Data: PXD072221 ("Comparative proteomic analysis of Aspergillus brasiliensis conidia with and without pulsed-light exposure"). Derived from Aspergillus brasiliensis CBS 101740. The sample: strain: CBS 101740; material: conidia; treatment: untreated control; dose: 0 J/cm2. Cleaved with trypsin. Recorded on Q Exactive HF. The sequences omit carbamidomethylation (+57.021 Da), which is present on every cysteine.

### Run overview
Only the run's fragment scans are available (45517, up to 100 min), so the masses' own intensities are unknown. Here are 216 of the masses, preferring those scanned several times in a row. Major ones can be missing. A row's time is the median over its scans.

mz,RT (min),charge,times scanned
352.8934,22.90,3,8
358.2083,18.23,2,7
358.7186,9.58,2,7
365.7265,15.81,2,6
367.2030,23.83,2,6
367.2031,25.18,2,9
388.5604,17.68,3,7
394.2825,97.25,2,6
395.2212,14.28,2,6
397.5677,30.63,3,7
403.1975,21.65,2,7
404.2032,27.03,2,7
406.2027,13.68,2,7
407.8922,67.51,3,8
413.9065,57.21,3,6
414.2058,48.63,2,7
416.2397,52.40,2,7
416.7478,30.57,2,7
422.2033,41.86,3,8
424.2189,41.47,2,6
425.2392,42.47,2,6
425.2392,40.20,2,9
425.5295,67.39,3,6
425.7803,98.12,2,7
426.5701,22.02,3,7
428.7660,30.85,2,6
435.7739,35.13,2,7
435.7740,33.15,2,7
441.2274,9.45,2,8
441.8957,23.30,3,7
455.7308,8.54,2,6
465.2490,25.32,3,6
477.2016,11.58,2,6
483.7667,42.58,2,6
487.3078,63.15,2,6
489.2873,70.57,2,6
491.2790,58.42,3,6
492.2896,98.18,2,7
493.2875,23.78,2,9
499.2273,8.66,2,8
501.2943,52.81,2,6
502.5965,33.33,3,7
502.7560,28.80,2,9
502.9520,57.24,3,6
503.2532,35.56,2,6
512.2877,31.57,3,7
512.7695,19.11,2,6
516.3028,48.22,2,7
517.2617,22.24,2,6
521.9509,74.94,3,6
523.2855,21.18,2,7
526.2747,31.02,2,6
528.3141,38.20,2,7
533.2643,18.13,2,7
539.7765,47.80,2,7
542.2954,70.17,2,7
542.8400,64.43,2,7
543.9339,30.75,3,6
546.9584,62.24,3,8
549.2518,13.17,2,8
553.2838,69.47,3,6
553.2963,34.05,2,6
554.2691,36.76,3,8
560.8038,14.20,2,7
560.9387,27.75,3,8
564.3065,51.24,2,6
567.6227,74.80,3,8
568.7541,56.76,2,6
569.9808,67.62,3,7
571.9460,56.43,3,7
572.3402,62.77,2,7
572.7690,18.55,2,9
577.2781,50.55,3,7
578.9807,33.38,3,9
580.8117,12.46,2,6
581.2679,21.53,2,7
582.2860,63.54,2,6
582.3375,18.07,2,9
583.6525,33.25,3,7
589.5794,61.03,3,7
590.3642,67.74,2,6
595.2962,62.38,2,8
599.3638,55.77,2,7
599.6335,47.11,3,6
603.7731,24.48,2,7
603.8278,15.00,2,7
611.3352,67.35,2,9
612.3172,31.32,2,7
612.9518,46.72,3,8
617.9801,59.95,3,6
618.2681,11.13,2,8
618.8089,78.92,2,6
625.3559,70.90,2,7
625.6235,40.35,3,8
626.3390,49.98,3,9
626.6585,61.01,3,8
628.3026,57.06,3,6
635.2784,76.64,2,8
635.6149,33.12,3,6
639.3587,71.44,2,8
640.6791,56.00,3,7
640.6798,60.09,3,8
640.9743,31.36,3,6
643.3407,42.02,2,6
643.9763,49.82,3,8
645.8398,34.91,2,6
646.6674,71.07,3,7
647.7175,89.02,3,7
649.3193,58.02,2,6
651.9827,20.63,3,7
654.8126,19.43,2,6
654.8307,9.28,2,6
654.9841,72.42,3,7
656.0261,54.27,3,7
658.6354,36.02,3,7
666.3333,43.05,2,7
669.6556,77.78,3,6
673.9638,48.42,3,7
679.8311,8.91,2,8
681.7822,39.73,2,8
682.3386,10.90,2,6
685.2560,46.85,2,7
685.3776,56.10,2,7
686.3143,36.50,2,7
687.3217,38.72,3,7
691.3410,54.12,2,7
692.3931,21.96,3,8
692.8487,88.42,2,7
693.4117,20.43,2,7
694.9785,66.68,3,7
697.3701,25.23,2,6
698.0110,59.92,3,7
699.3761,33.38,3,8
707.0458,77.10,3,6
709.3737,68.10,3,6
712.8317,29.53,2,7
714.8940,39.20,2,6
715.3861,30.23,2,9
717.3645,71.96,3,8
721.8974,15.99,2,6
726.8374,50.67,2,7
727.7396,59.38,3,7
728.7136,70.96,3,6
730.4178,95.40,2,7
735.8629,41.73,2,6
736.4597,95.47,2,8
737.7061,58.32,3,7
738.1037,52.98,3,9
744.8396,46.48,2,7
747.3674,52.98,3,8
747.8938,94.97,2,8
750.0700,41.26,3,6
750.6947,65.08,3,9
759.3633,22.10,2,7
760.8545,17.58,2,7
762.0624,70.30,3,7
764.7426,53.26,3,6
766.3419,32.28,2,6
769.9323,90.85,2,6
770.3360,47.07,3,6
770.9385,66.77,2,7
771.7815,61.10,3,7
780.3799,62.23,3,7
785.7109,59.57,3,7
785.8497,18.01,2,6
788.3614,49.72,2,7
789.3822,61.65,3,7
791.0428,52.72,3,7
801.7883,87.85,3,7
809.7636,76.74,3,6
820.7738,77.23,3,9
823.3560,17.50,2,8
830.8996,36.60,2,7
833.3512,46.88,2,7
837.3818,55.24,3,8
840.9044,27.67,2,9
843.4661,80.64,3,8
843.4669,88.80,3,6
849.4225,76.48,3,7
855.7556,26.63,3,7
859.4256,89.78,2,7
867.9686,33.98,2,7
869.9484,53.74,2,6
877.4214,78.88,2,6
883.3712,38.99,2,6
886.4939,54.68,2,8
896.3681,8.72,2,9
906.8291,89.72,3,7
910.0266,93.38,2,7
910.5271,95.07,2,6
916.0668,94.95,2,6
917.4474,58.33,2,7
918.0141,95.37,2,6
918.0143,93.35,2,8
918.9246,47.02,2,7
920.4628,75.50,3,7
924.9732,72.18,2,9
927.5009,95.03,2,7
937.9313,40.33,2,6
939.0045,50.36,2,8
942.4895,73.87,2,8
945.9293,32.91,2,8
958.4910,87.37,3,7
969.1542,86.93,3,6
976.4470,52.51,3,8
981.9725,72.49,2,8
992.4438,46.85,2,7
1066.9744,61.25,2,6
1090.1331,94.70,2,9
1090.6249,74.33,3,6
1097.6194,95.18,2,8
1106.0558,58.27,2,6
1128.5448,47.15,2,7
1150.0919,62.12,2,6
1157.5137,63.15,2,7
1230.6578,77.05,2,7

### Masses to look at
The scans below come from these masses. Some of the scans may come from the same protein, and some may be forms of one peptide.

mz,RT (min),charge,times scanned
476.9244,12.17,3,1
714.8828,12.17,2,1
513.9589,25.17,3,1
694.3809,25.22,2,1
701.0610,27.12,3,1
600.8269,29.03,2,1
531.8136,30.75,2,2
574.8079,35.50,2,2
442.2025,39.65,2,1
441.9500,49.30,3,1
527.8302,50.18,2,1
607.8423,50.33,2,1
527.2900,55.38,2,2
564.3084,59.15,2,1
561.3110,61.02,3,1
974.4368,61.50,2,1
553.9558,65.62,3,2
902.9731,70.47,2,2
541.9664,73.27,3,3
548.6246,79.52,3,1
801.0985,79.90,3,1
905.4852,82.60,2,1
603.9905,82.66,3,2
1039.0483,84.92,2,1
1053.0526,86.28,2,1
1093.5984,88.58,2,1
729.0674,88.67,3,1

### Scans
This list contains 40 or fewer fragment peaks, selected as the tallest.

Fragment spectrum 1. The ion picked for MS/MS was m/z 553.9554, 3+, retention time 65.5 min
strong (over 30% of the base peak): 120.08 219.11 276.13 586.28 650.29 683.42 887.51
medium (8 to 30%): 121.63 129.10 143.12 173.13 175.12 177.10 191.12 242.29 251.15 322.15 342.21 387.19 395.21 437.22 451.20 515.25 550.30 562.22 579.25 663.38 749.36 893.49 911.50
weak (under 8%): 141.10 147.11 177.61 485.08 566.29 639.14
Peaks accounted for: 120.08 = imm. F, 175.12 = y1+, 219.11 = b4++, 251.15 = int. LH, 322.15 = y2+, 437.22 = b4+, 451.20 = y3+, 515.25 = y4-CH4SO+, 550.30 = b5+, 562.22 = y4-NH3+, 579.25 = y4+, 650.29 = y5+, 663.38 = b6+, 749.36 = y6+, 893.49 = b8-H2O+, 911.50 = b8+
Assignment: ADLHLLFTVAQEM[Oxidation]R
Confidence in the match: very strong

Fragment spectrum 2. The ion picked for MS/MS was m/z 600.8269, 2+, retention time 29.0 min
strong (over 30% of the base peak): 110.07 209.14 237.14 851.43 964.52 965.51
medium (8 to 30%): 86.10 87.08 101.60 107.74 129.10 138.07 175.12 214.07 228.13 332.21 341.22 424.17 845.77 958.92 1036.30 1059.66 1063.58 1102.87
Peaks accounted for: 86.10 = imm. L/I, 110.07 = imm. H, 175.12 = y1+, 209.14 = a2+, 237.14 = b2+, 332.21 = b3-H2O+, 851.43 = y7+, 964.52 = y8+, 1063.58 = y9+
Assignment: HVLSVNQFTR
Confidence in the match: strong

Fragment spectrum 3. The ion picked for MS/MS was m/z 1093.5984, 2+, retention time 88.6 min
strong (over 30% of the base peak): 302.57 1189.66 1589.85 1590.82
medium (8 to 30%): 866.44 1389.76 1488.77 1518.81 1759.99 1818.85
Peaks accounted for: 866.44 = y8+, 1189.66 = y11+, 1389.76 = y13+, 1518.81 = y14+, 1589.85 = y15+
Assignment: ASPVAGIAESLPLLFTAVSEGR at M+1
Confidence in the match: strong

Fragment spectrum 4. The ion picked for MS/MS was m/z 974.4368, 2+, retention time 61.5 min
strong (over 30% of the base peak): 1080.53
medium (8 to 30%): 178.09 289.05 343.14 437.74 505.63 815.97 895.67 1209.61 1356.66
Peaks accounted for: 343.14 = b3-H2O+, 1080.53 = y9+, 1356.66 = y11+
Assignment: VTCACFEPSLDYCVVK
Confidence in the match: weak

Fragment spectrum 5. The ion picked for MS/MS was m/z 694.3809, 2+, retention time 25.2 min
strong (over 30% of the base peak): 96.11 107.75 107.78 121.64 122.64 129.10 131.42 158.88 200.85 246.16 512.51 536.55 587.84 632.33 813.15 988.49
Peaks accounted for: 246.16 = y2+, 632.33 = y6+, 988.49 = y9+
Assignment: LASKDQIASLDAR
Confidence in the match: strong

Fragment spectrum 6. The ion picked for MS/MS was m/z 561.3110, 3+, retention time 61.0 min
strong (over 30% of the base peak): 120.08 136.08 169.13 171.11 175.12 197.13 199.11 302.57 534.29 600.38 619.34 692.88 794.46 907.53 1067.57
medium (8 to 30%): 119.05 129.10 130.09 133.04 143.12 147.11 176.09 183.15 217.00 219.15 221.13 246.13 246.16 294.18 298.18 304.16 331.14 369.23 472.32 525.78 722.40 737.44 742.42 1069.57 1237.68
Peaks accounted for: 120.08 = imm. F, 133.04 = imm. C(cam), 169.13 = int. PV-CO, 171.11 = a2+, 175.12 = y1+, 197.13 = int. PV, 199.11 = b2+, 246.16 = y2+, 298.18 = b3+, 304.16 = int. VFG, 331.14 = int. GIC, 369.23 = y6++, 472.32 = y4+, 525.78 = y9-NH3++, 534.29 = y9++, 600.38 = y5+, 619.34 = y11++, 692.88 = y12++, 737.44 = y6+, 742.42 = y13++, 794.46 = y7+, 907.53 = y8+, 1067.57 = y9+, 1237.68 = y11+
Assignment: TPVFGICLGHQLIAR
Confidence in the match: very strong

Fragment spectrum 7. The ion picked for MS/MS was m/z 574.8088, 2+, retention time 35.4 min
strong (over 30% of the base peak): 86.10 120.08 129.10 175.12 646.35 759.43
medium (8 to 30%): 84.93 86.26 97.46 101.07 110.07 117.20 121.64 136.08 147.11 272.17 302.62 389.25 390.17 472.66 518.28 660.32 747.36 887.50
Peaks accounted for: 86.10 = imm. L/I, 101.07 = imm. Q, 120.08 = imm. F, 175.12 = y1+, 389.25 = y3+, 390.17 = b3+, 518.28 = y4+, 646.35 = y5+, 759.43 = y6+, 887.50 = y7+
Assignment: FNQLQETLR
Confidence in the match: very strong

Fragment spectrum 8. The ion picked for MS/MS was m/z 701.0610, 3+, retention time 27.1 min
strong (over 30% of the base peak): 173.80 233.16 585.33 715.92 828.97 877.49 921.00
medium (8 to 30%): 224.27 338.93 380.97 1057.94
Peaks accounted for: 233.16 = a2+, 585.33 = y16+++, 715.92 = y13++, 828.97 = y15++, 877.49 = y16++, 921.00 = y17++
Assignment: LFSPPENVALKHPSGRPVR
Confidence in the match: weak

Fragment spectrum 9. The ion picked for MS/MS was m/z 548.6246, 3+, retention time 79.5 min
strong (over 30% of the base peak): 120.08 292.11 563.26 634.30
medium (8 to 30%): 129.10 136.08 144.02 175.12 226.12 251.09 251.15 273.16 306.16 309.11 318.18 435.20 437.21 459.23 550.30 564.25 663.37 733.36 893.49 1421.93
Relative to scan 1, the neutral mass is about 15.99 Da lighter. The peaks in common include that scan's b4+, b5+ and y1+. Shifted by that mass: that scan's y2+ to 306.16, y3+ to 435.20, y4+ to 563.26, y5+ to 634.30, y6+ to 733.36.
Peaks accounted for: 120.08 = imm. F, 175.12 = y1+, 306.16 = y2+, 435.20 = y3+, 437.21 = b4+, 550.30 = b5+, 563.26 = y4+, 634.30 = y5+, 733.36 = y6+, 893.49 = b8-H2O+
Assignment: ADLHLLFTVAQEMR
Confidence in the match: very strong

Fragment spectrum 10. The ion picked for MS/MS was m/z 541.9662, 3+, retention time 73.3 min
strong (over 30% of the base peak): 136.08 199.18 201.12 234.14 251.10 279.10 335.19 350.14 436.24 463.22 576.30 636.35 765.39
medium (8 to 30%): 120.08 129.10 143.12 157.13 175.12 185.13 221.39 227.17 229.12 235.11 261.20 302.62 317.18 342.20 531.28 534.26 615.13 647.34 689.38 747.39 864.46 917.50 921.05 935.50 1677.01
Peaks accounted for: 129.10 = y1-H2O+, 136.08 = imm. Y, 157.13 = int. AI-CO, 185.13 = int. AI, 199.18 = a2+, 201.12 = int. TV, 227.17 = b2+, 229.12 = int. LD, 234.14 = y2+, 235.11 = int. YA, 251.10 = int. DY-CO, 279.10 = int. DY, 317.18 = y3-H2O+, 335.19 = y3+, 342.20 = b3+, 350.14 = int. DYA, 436.24 = y4+, 463.22 = int. LDYA, 576.30 = b5+, 636.35 = y6+, 689.38 = b6+, 747.39 = y7-H2O+, 765.39 = y7+, 864.46 = y8+, 935.50 = y9+
Assignment: LLDYAIAVETVTTSK
Confidence in the match: very strong

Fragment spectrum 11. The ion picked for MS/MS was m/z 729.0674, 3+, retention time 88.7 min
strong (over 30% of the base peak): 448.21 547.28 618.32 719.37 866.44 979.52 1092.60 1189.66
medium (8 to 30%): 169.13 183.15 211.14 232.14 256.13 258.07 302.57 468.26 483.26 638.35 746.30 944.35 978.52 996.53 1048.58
Peaks accounted for: 183.15 = int. LP-CO, 211.14 = int. LP, 232.14 = y2+, 256.13 = b3+, 448.21 = y4+, 483.26 = b6+, 547.28 = y5+, 618.32 = y6+, 719.37 = y7+, 866.44 = y8+, 978.52 = b11-H2O+, 979.52 = y9+, 996.53 = b11+, 1048.58 = y21-H2O++, 1092.60 = y10+, 1189.66 = y11+
Assignment: ASPVAGIAESLPLLFTAVSEGR
Confidence in the match: very strong

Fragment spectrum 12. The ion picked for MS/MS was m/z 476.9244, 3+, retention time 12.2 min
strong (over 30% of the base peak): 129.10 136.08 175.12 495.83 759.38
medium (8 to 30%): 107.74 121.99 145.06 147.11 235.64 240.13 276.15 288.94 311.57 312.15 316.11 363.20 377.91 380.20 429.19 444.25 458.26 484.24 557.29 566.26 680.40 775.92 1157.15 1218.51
Peaks accounted for: 129.10 = y1-H2O+, 147.11 = y1+, 276.15 = y2+, 557.29 = b5+, 759.38 = y6+
Assignment: KLDEALPEKEEK
Confidence in the match: strong

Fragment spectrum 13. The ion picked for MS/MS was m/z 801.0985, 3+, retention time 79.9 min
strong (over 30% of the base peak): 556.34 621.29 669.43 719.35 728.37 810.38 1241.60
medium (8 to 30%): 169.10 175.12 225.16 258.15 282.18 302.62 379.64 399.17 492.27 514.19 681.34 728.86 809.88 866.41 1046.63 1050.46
Peaks accounted for: 169.10 = int. PA, 258.15 = y2-NH3+, 282.18 = int. LPA, 399.17 = int. PWD, 514.19 = int. PWDD, 556.34 = y5+, 621.29 = b10++, 669.43 = y6+, 719.35 = b12-H2O++, 728.37 = b6+, 809.88 = b13++, 810.38 = b13++ M+1, 1046.63 = y9+
Assignment: TGLYRHPWDDITYLLPALQK at M+1
Confidence in the match: strong

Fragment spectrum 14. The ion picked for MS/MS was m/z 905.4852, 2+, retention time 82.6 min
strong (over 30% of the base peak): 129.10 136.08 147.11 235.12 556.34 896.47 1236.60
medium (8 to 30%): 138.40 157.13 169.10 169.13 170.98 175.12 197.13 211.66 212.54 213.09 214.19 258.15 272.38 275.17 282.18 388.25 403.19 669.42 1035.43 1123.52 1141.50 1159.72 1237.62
Peaks accounted for: 129.10 = y1-H2O+, 136.08 = imm. Y, 147.11 = y1+, 169.10 = int. PA, 235.12 = b2+, 258.15 = y2-NH3+, 275.17 = y2+, 282.18 = int. LPA, 388.25 = y3+, 403.19 = b3-H2O+, 556.34 = y5+, 669.42 = y6+, 896.47 = p-H2O++, 1123.52 = b9-H2O+, 1159.72 = y10+, 1236.60 = b10-H2O+
Assignment: HPWDDITYLLPALQK
Confidence in the match: strong

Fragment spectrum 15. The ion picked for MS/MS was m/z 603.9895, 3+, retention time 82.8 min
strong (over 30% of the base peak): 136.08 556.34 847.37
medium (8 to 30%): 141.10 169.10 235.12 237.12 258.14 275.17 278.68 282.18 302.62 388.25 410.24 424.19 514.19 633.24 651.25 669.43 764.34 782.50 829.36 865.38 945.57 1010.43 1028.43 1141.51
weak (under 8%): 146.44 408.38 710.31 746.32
The same neutral mass as scan 14, at another charge and at about the same time. Shared peaks include that scan's b2+, y2+, y3+, y5+ and y6+.
Peaks accounted for: 136.08 = imm. Y, 141.10 = int. PA-CO, 169.10 = int. PA, 235.12 = b2+, 258.14 = y2-NH3+, 275.17 = y2+, 278.68 = y5++, 282.18 = int. LPA, 388.25 = y3+, 410.24 = int. PALQ, 424.19 = b7-H2O++, 514.19 = int. PWDD, 556.34 = y5+, 633.24 = b5-H2O+, 651.25 = b5+, 669.43 = y6+, 746.32 = b6-H2O+, 764.34 = b6+, 782.50 = y7+, 847.37 = b7-H2O+, 865.38 = b7+, 945.57 = y8+, 1010.43 = b8-H2O+, 1028.43 = b8+
Assignment: HPWDDITYLLPALQK
Confidence in the match: very strong

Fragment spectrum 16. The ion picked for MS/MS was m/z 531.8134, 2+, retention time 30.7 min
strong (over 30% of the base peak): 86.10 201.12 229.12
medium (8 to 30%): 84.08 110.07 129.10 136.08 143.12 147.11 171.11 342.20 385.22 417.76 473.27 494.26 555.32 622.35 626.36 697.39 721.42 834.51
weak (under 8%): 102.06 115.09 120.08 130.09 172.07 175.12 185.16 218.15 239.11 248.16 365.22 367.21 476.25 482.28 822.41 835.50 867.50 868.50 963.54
Peaks accounted for: 84.08 = imm. K-NH3, 86.10 = imm. L/I, 102.06 = imm. E, 120.08 = imm. F, 129.10 = y1-H2O+, 130.09 = y1-NH3+, 147.11 = y1+, 201.12 = a2+, 218.15 = y2+, 229.12 = b2+, 342.20 = b3+, 365.22 = y3+, 417.76 = y7++, 473.27 = y8-H2O++, 476.25 = y4-H2O+, 482.28 = y8++, 494.26 = y4+, 622.35 = y5+, 721.42 = y6+, 834.51 = y7+, 963.54 = y8+
Assignment: VELVKEFAK
Confidence in the match: very strong
Probably co-isolated: IGNSTSYGLAAGIHTK (3+, m/z 530.61): 171.11 = b2+, 248.16 = y2+, 385.22 = y3+, 555.32 = y5+, 626.36 = y6+, 697.39 = y7+, 867.50 = y9+

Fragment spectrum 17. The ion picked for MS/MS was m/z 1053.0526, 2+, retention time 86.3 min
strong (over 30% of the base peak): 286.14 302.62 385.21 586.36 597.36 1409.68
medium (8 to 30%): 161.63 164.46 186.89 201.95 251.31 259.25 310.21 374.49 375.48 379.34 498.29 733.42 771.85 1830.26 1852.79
Peaks accounted for: 286.14 = b3+, 385.21 = b4+, 498.29 = b5+, 586.36 = y6+, 597.36 = b6+, 733.42 = y7+, 1409.68 = y12+
Assignment: GVEVLVVPWDYDFPTLAGK
Confidence in the match: strong

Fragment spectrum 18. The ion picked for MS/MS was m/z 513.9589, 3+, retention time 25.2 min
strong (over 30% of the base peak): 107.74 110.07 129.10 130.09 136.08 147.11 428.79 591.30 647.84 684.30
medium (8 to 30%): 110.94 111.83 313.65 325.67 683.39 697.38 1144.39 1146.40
Peaks accounted for: 129.10 = y1-H2O+, 130.09 = y1-NH3+, 147.11 = y1+, 428.79 = y7++, 591.30 = b10++, 647.84 = b11++, 684.30 = b6+, 697.38 = b12++
Assignment: SRNNPDLRVELVK
Confidence in the match: strong

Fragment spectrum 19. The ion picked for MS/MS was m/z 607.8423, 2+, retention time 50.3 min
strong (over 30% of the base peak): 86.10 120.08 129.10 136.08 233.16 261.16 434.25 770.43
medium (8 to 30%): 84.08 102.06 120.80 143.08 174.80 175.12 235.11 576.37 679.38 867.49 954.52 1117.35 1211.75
Peaks accounted for: 84.08 = imm. K-NH3, 86.10 = imm. L/I, 102.06 = imm. E, 120.08 = imm. F, 129.10 = y1-H2O+, 233.16 = a2+, 261.16 = b2+, 434.25 = y8++, 770.43 = y7+, 867.49 = y8+, 954.52 = y9+
Assignment: LFSPPENVALK
Confidence in the match: moderate

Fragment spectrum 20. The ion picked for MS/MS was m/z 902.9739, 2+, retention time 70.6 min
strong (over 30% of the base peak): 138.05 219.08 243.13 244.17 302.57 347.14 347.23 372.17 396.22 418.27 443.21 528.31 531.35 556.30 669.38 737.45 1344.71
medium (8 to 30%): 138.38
Peaks accounted for: 219.08 = b2+, 244.17 = y2+, 396.22 = b5-CH4SO+, 737.45 = y7+, 1344.71 = y12+
Assignment: AM[Oxidation]IGAPFAEYPPVSIPK at M+1
Confidence in the match: moderate

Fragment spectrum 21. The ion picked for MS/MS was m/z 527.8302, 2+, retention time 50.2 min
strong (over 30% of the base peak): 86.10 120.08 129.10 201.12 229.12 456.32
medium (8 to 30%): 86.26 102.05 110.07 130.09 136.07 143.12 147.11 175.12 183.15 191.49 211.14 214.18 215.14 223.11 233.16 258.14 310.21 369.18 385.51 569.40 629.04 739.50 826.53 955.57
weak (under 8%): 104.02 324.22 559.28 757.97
Peaks accounted for: 86.10 = imm. L/I, 102.05 = imm. E, 129.10 = y1-H2O+, 130.09 = y1-NH3+, 147.11 = y1+, 201.12 = a2+, 211.14 = int. IP, 229.12 = b2+, 258.14 = int. SGI, 310.21 = int. PIV, 324.22 = int. IIP, 456.32 = y4+, 569.40 = y5+, 739.50 = y7+, 826.53 = y8+, 955.57 = y9+
Assignment: VESGIIPIVK
Confidence in the match: very strong

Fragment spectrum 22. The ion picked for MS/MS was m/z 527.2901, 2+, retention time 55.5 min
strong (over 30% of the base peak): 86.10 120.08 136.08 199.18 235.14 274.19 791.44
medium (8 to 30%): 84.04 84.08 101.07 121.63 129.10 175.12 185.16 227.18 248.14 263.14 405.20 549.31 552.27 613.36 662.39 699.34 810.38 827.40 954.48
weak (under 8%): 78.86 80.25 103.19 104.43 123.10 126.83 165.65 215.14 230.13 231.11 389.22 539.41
Peaks accounted for: 84.04 = imm. Q-NH3, 86.10 = imm. L/I, 101.07 = imm. Q, 120.08 = imm. F, 136.08 = imm. Y, 175.12 = y1+, 199.18 = a2+, 227.18 = b2+, 274.19 = y2+, 389.22 = y3+, 405.20 = y6-H2O++, 552.27 = y4+, 699.34 = y5+, 810.38 = y6-NH3+, 827.40 = y6+
Assignment: LLQFYDVR
Confidence in the match: very strong

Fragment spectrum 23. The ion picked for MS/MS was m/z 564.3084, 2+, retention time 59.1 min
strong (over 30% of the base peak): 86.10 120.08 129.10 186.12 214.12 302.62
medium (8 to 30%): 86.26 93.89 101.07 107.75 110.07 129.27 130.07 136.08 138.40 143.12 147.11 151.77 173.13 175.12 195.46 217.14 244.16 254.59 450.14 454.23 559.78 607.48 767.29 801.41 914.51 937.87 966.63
Peaks accounted for: 86.10 = imm. L/I, 120.08 = imm. F, 129.10 = y1-H2O+, 136.08 = imm. Y, 147.11 = y1+, 186.12 = a2+, 214.12 = b2+, 454.23 = y4+, 801.41 = y7+, 914.51 = y8+
Assignment: NVLFSIGSYK
Confidence in the match: moderate

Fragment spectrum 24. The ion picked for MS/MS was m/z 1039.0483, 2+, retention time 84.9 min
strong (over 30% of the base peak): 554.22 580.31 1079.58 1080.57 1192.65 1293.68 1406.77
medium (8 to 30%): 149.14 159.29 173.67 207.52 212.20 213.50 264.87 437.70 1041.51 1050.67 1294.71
Peaks accounted for: 554.22 = b5-NH3+, 580.31 = y4+, 1079.58 = y9+, 1192.65 = y10+, 1293.68 = y11+, 1406.77 = y12+
Assignment: QAQQDVLTLGITIDEYLR at M+1
Confidence in the match: weak
Lower-ranked matches: QAQQ[Deamidated]DVLTLGITIDEYLR, very weak; QAQ[Deamidated]QDVLTLGITIDEYLR, very weak; Q[Deamidated]AQQDVLTLGITIDEYLR, very weak
A deamidated peptide is hard to tell from a heavier isotope of the unmodified one.

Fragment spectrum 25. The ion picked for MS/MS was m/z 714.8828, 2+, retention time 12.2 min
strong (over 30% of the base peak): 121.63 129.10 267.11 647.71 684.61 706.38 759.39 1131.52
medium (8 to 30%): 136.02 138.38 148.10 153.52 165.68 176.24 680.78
Peaks accounted for: 129.10 = y1-H2O+, 759.39 = y6+
Assignment: KLDEALPEKEEK
Confidence in the match: weak

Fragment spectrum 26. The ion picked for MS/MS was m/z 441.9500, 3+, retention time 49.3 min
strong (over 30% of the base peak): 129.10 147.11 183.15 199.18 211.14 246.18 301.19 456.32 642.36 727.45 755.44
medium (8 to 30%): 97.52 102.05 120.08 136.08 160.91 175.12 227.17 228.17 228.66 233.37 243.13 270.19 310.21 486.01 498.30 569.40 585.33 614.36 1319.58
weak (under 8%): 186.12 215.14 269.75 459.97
Against scan 21, the neutral mass is about 269.18 Da heavier. Recurring here: scan 21's y1+, y4+ and y5+. Moved by the same mass: scan 21's b2+ to 498.30 (b4+ here).
Peaks accounted for: 102.05 = imm. E, 129.10 = y1-H2O+, 147.11 = y1+, 183.15 = int. IP-CO, 199.18 = int. II-CO, 211.14 = int. IP, 227.17 = int. II, 228.17 = y2-H2O+, 228.66 = y4++, 246.18 = y2+, 270.19 = b2+, 310.21 = int. PIV, 456.32 = y4+, 498.30 = b4+, 569.40 = y5+, 585.33 = b5+, 614.36 = a6+, 642.36 = b6+, 727.45 = a7+, 755.44 = b7+
Assignment: LRVESGIIPIVK
Confidence in the match: very strong

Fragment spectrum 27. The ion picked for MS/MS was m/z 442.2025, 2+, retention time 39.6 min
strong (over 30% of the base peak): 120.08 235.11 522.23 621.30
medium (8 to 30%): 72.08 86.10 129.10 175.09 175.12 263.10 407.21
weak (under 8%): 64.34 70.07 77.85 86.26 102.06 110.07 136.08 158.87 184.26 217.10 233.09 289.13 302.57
Peaks accounted for: 72.08 = imm. V, 120.08 = imm. F, 175.12 = y1+, 233.09 = int. TM, 235.11 = a2+, 263.10 = b2+, 289.13 = y2-NH3+, 407.21 = y3+, 522.23 = y4+, 621.30 = y5+
Assignment: DFVDTMR
Confidence in the match: very strong

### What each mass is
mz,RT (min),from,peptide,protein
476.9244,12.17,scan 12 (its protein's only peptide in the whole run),KLDEALPEKEEK,SAP domain-containing protein (A0A1L9UXC0) (rests on one peptide)
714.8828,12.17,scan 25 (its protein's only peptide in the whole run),KLDEALPEKEEK (uncertain),"SAP domain-containing protein (A0A1L9UXC0), if the peptide is right (rests on one peptide)"
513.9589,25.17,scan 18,SRNNPDLRVELVK,ATP citrate synthase (A0A1L9V0Q9)
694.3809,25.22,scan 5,LASKDQIASLDAR,L-type lectin-like domain-containing protein (A0A1L9U6E5)
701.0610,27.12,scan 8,LFSPPENVALKHPSGRPVR (uncertain),"Pyrimidine-specific carbamoyl phosphate synthase-aspartate carbamoyl transferase (A0A1L9UPP6), if the peptide is right"
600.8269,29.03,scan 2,HVLSVNQFTR,Pyrimidine-specific carbamoyl phosphate synthase-aspartate carbamoyl transferase (A0A1L9UPP6)
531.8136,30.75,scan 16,VELVKEFAK,ATP citrate synthase (A0A1L9V0Q9)
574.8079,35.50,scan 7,FNQLQETLR,L-type lectin-like domain-containing protein (A0A1L9U6E5)
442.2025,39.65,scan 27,DFVDTMR,ATP citrate synthase (A0A1L9V0Q9)
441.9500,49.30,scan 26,LRVESGIIPIVK,Pyrimidine-specific carbamoyl phosphate synthase-aspartate carbamoyl transferase (A0A1L9UPP6)
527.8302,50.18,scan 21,VESGIIPIVK,Pyrimidine-specific carbamoyl phosphate synthase-aspartate carbamoyl transferase (A0A1L9UPP6)
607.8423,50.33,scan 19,LFSPPENVALK (uncertain),"Pyrimidine-specific carbamoyl phosphate synthase-aspartate carbamoyl transferase (A0A1L9UPP6), if the peptide is right"
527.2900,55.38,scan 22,LLQFYDVR,Pyrimidine-specific carbamoyl phosphate synthase-aspartate carbamoyl transferase (A0A1L9UPP6)
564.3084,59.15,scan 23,NVLFSIGSYK (uncertain),"Pyrimidine-specific carbamoyl phosphate synthase-aspartate carbamoyl transferase (A0A1L9UPP6), if the peptide is right"
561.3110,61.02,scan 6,TPVFGICLGHQLIAR,Pyrimidine-specific carbamoyl phosphate synthase-aspartate carbamoyl transferase (A0A1L9UPP6)
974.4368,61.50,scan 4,VTCACFEPSLDYCVVK (uncertain),"Pyrimidine-specific carbamoyl phosphate synthase-aspartate carbamoyl transferase (A0A1L9UPP6), if the peptide is right"
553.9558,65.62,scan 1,ADLHLLFTVAQEM[Oxidation]R,Pyrimidine-specific carbamoyl phosphate synthase-aspartate carbamoyl transferase (A0A1L9UPP6)
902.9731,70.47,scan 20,AM[Oxidation]IGAPFAEYPPVSIPK at M+1 (uncertain),"Pyrimidine-specific carbamoyl phosphate synthase-aspartate carbamoyl transferase (A0A1L9UPP6), if the peptide is right"
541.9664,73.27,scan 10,LLDYAIAVETVTTSK,ATP citrate synthase (A0A1L9V0Q9)
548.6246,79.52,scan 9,ADLHLLFTVAQEMR,Pyrimidine-specific carbamoyl phosphate synthase-aspartate carbamoyl transferase (A0A1L9UPP6)
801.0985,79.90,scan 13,TGLYRHPWDDITYLLPALQK at M+1,ATP citrate synthase (A0A1L9V0Q9)
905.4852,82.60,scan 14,HPWDDITYLLPALQK,ATP citrate synthase (A0A1L9V0Q9)
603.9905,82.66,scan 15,HPWDDITYLLPALQK,ATP citrate synthase (A0A1L9V0Q9)
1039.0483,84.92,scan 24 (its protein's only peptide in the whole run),QAQQDVLTLGITIDEYLR at M+1 (uncertain),PX domain-containing protein (A0A1L9USH8) (rests on one peptide)
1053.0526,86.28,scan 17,GVEVLVVPWDYDFPTLAGK,Pyrimidine-specific carbamoyl phosphate synthase-aspartate carbamoyl transferase (A0A1L9UPP6)
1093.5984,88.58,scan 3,ASPVAGIAESLPLLFTAVSEGR at M+1,Pyrimidine-specific carbamoyl phosphate synthase-aspartate carbamoyl transferase (A0A1L9UPP6)
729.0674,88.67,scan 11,ASPVAGIAESLPLLFTAVSEGR,Pyrimidine-specific carbamoyl phosphate synthase-aspartate carbamoyl transferase (A0A1L9UPP6)

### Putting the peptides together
- Scans 1, 2, 3, 6, 9, 11, 17, 21, 22 and 26: 8 peptides of Pyrimidine-specific carbamoyl phosphate synthase-aspartate carbamoyl transferase (ASPBRDRAFT_28713, A0A1L9UPP6). These scans cover residues 287-305, 338-352, 979-990, 1773-1794, 1959-1982 and 2127-2134 of its 2259 residues. Scans 4, 8, 19, 20 and 23 may belong here too.
- Scans 5 and 7: 2 peptides of L-type lectin-like domain-containing protein (ASPBRDRAFT_136332, A0A1L9U6E5). These scans cover residues 318-330 and 354-362 of its 416 residues.
- Scans 10, 13, 14, 15, 16, 18 and 27: 6 peptides of ATP citrate synthase (ASPBRDRAFT_113236, A0A1L9V0Q9). These scans cover residues 503-509, 524-540, 548-562 and 626-645 of its 656 residues.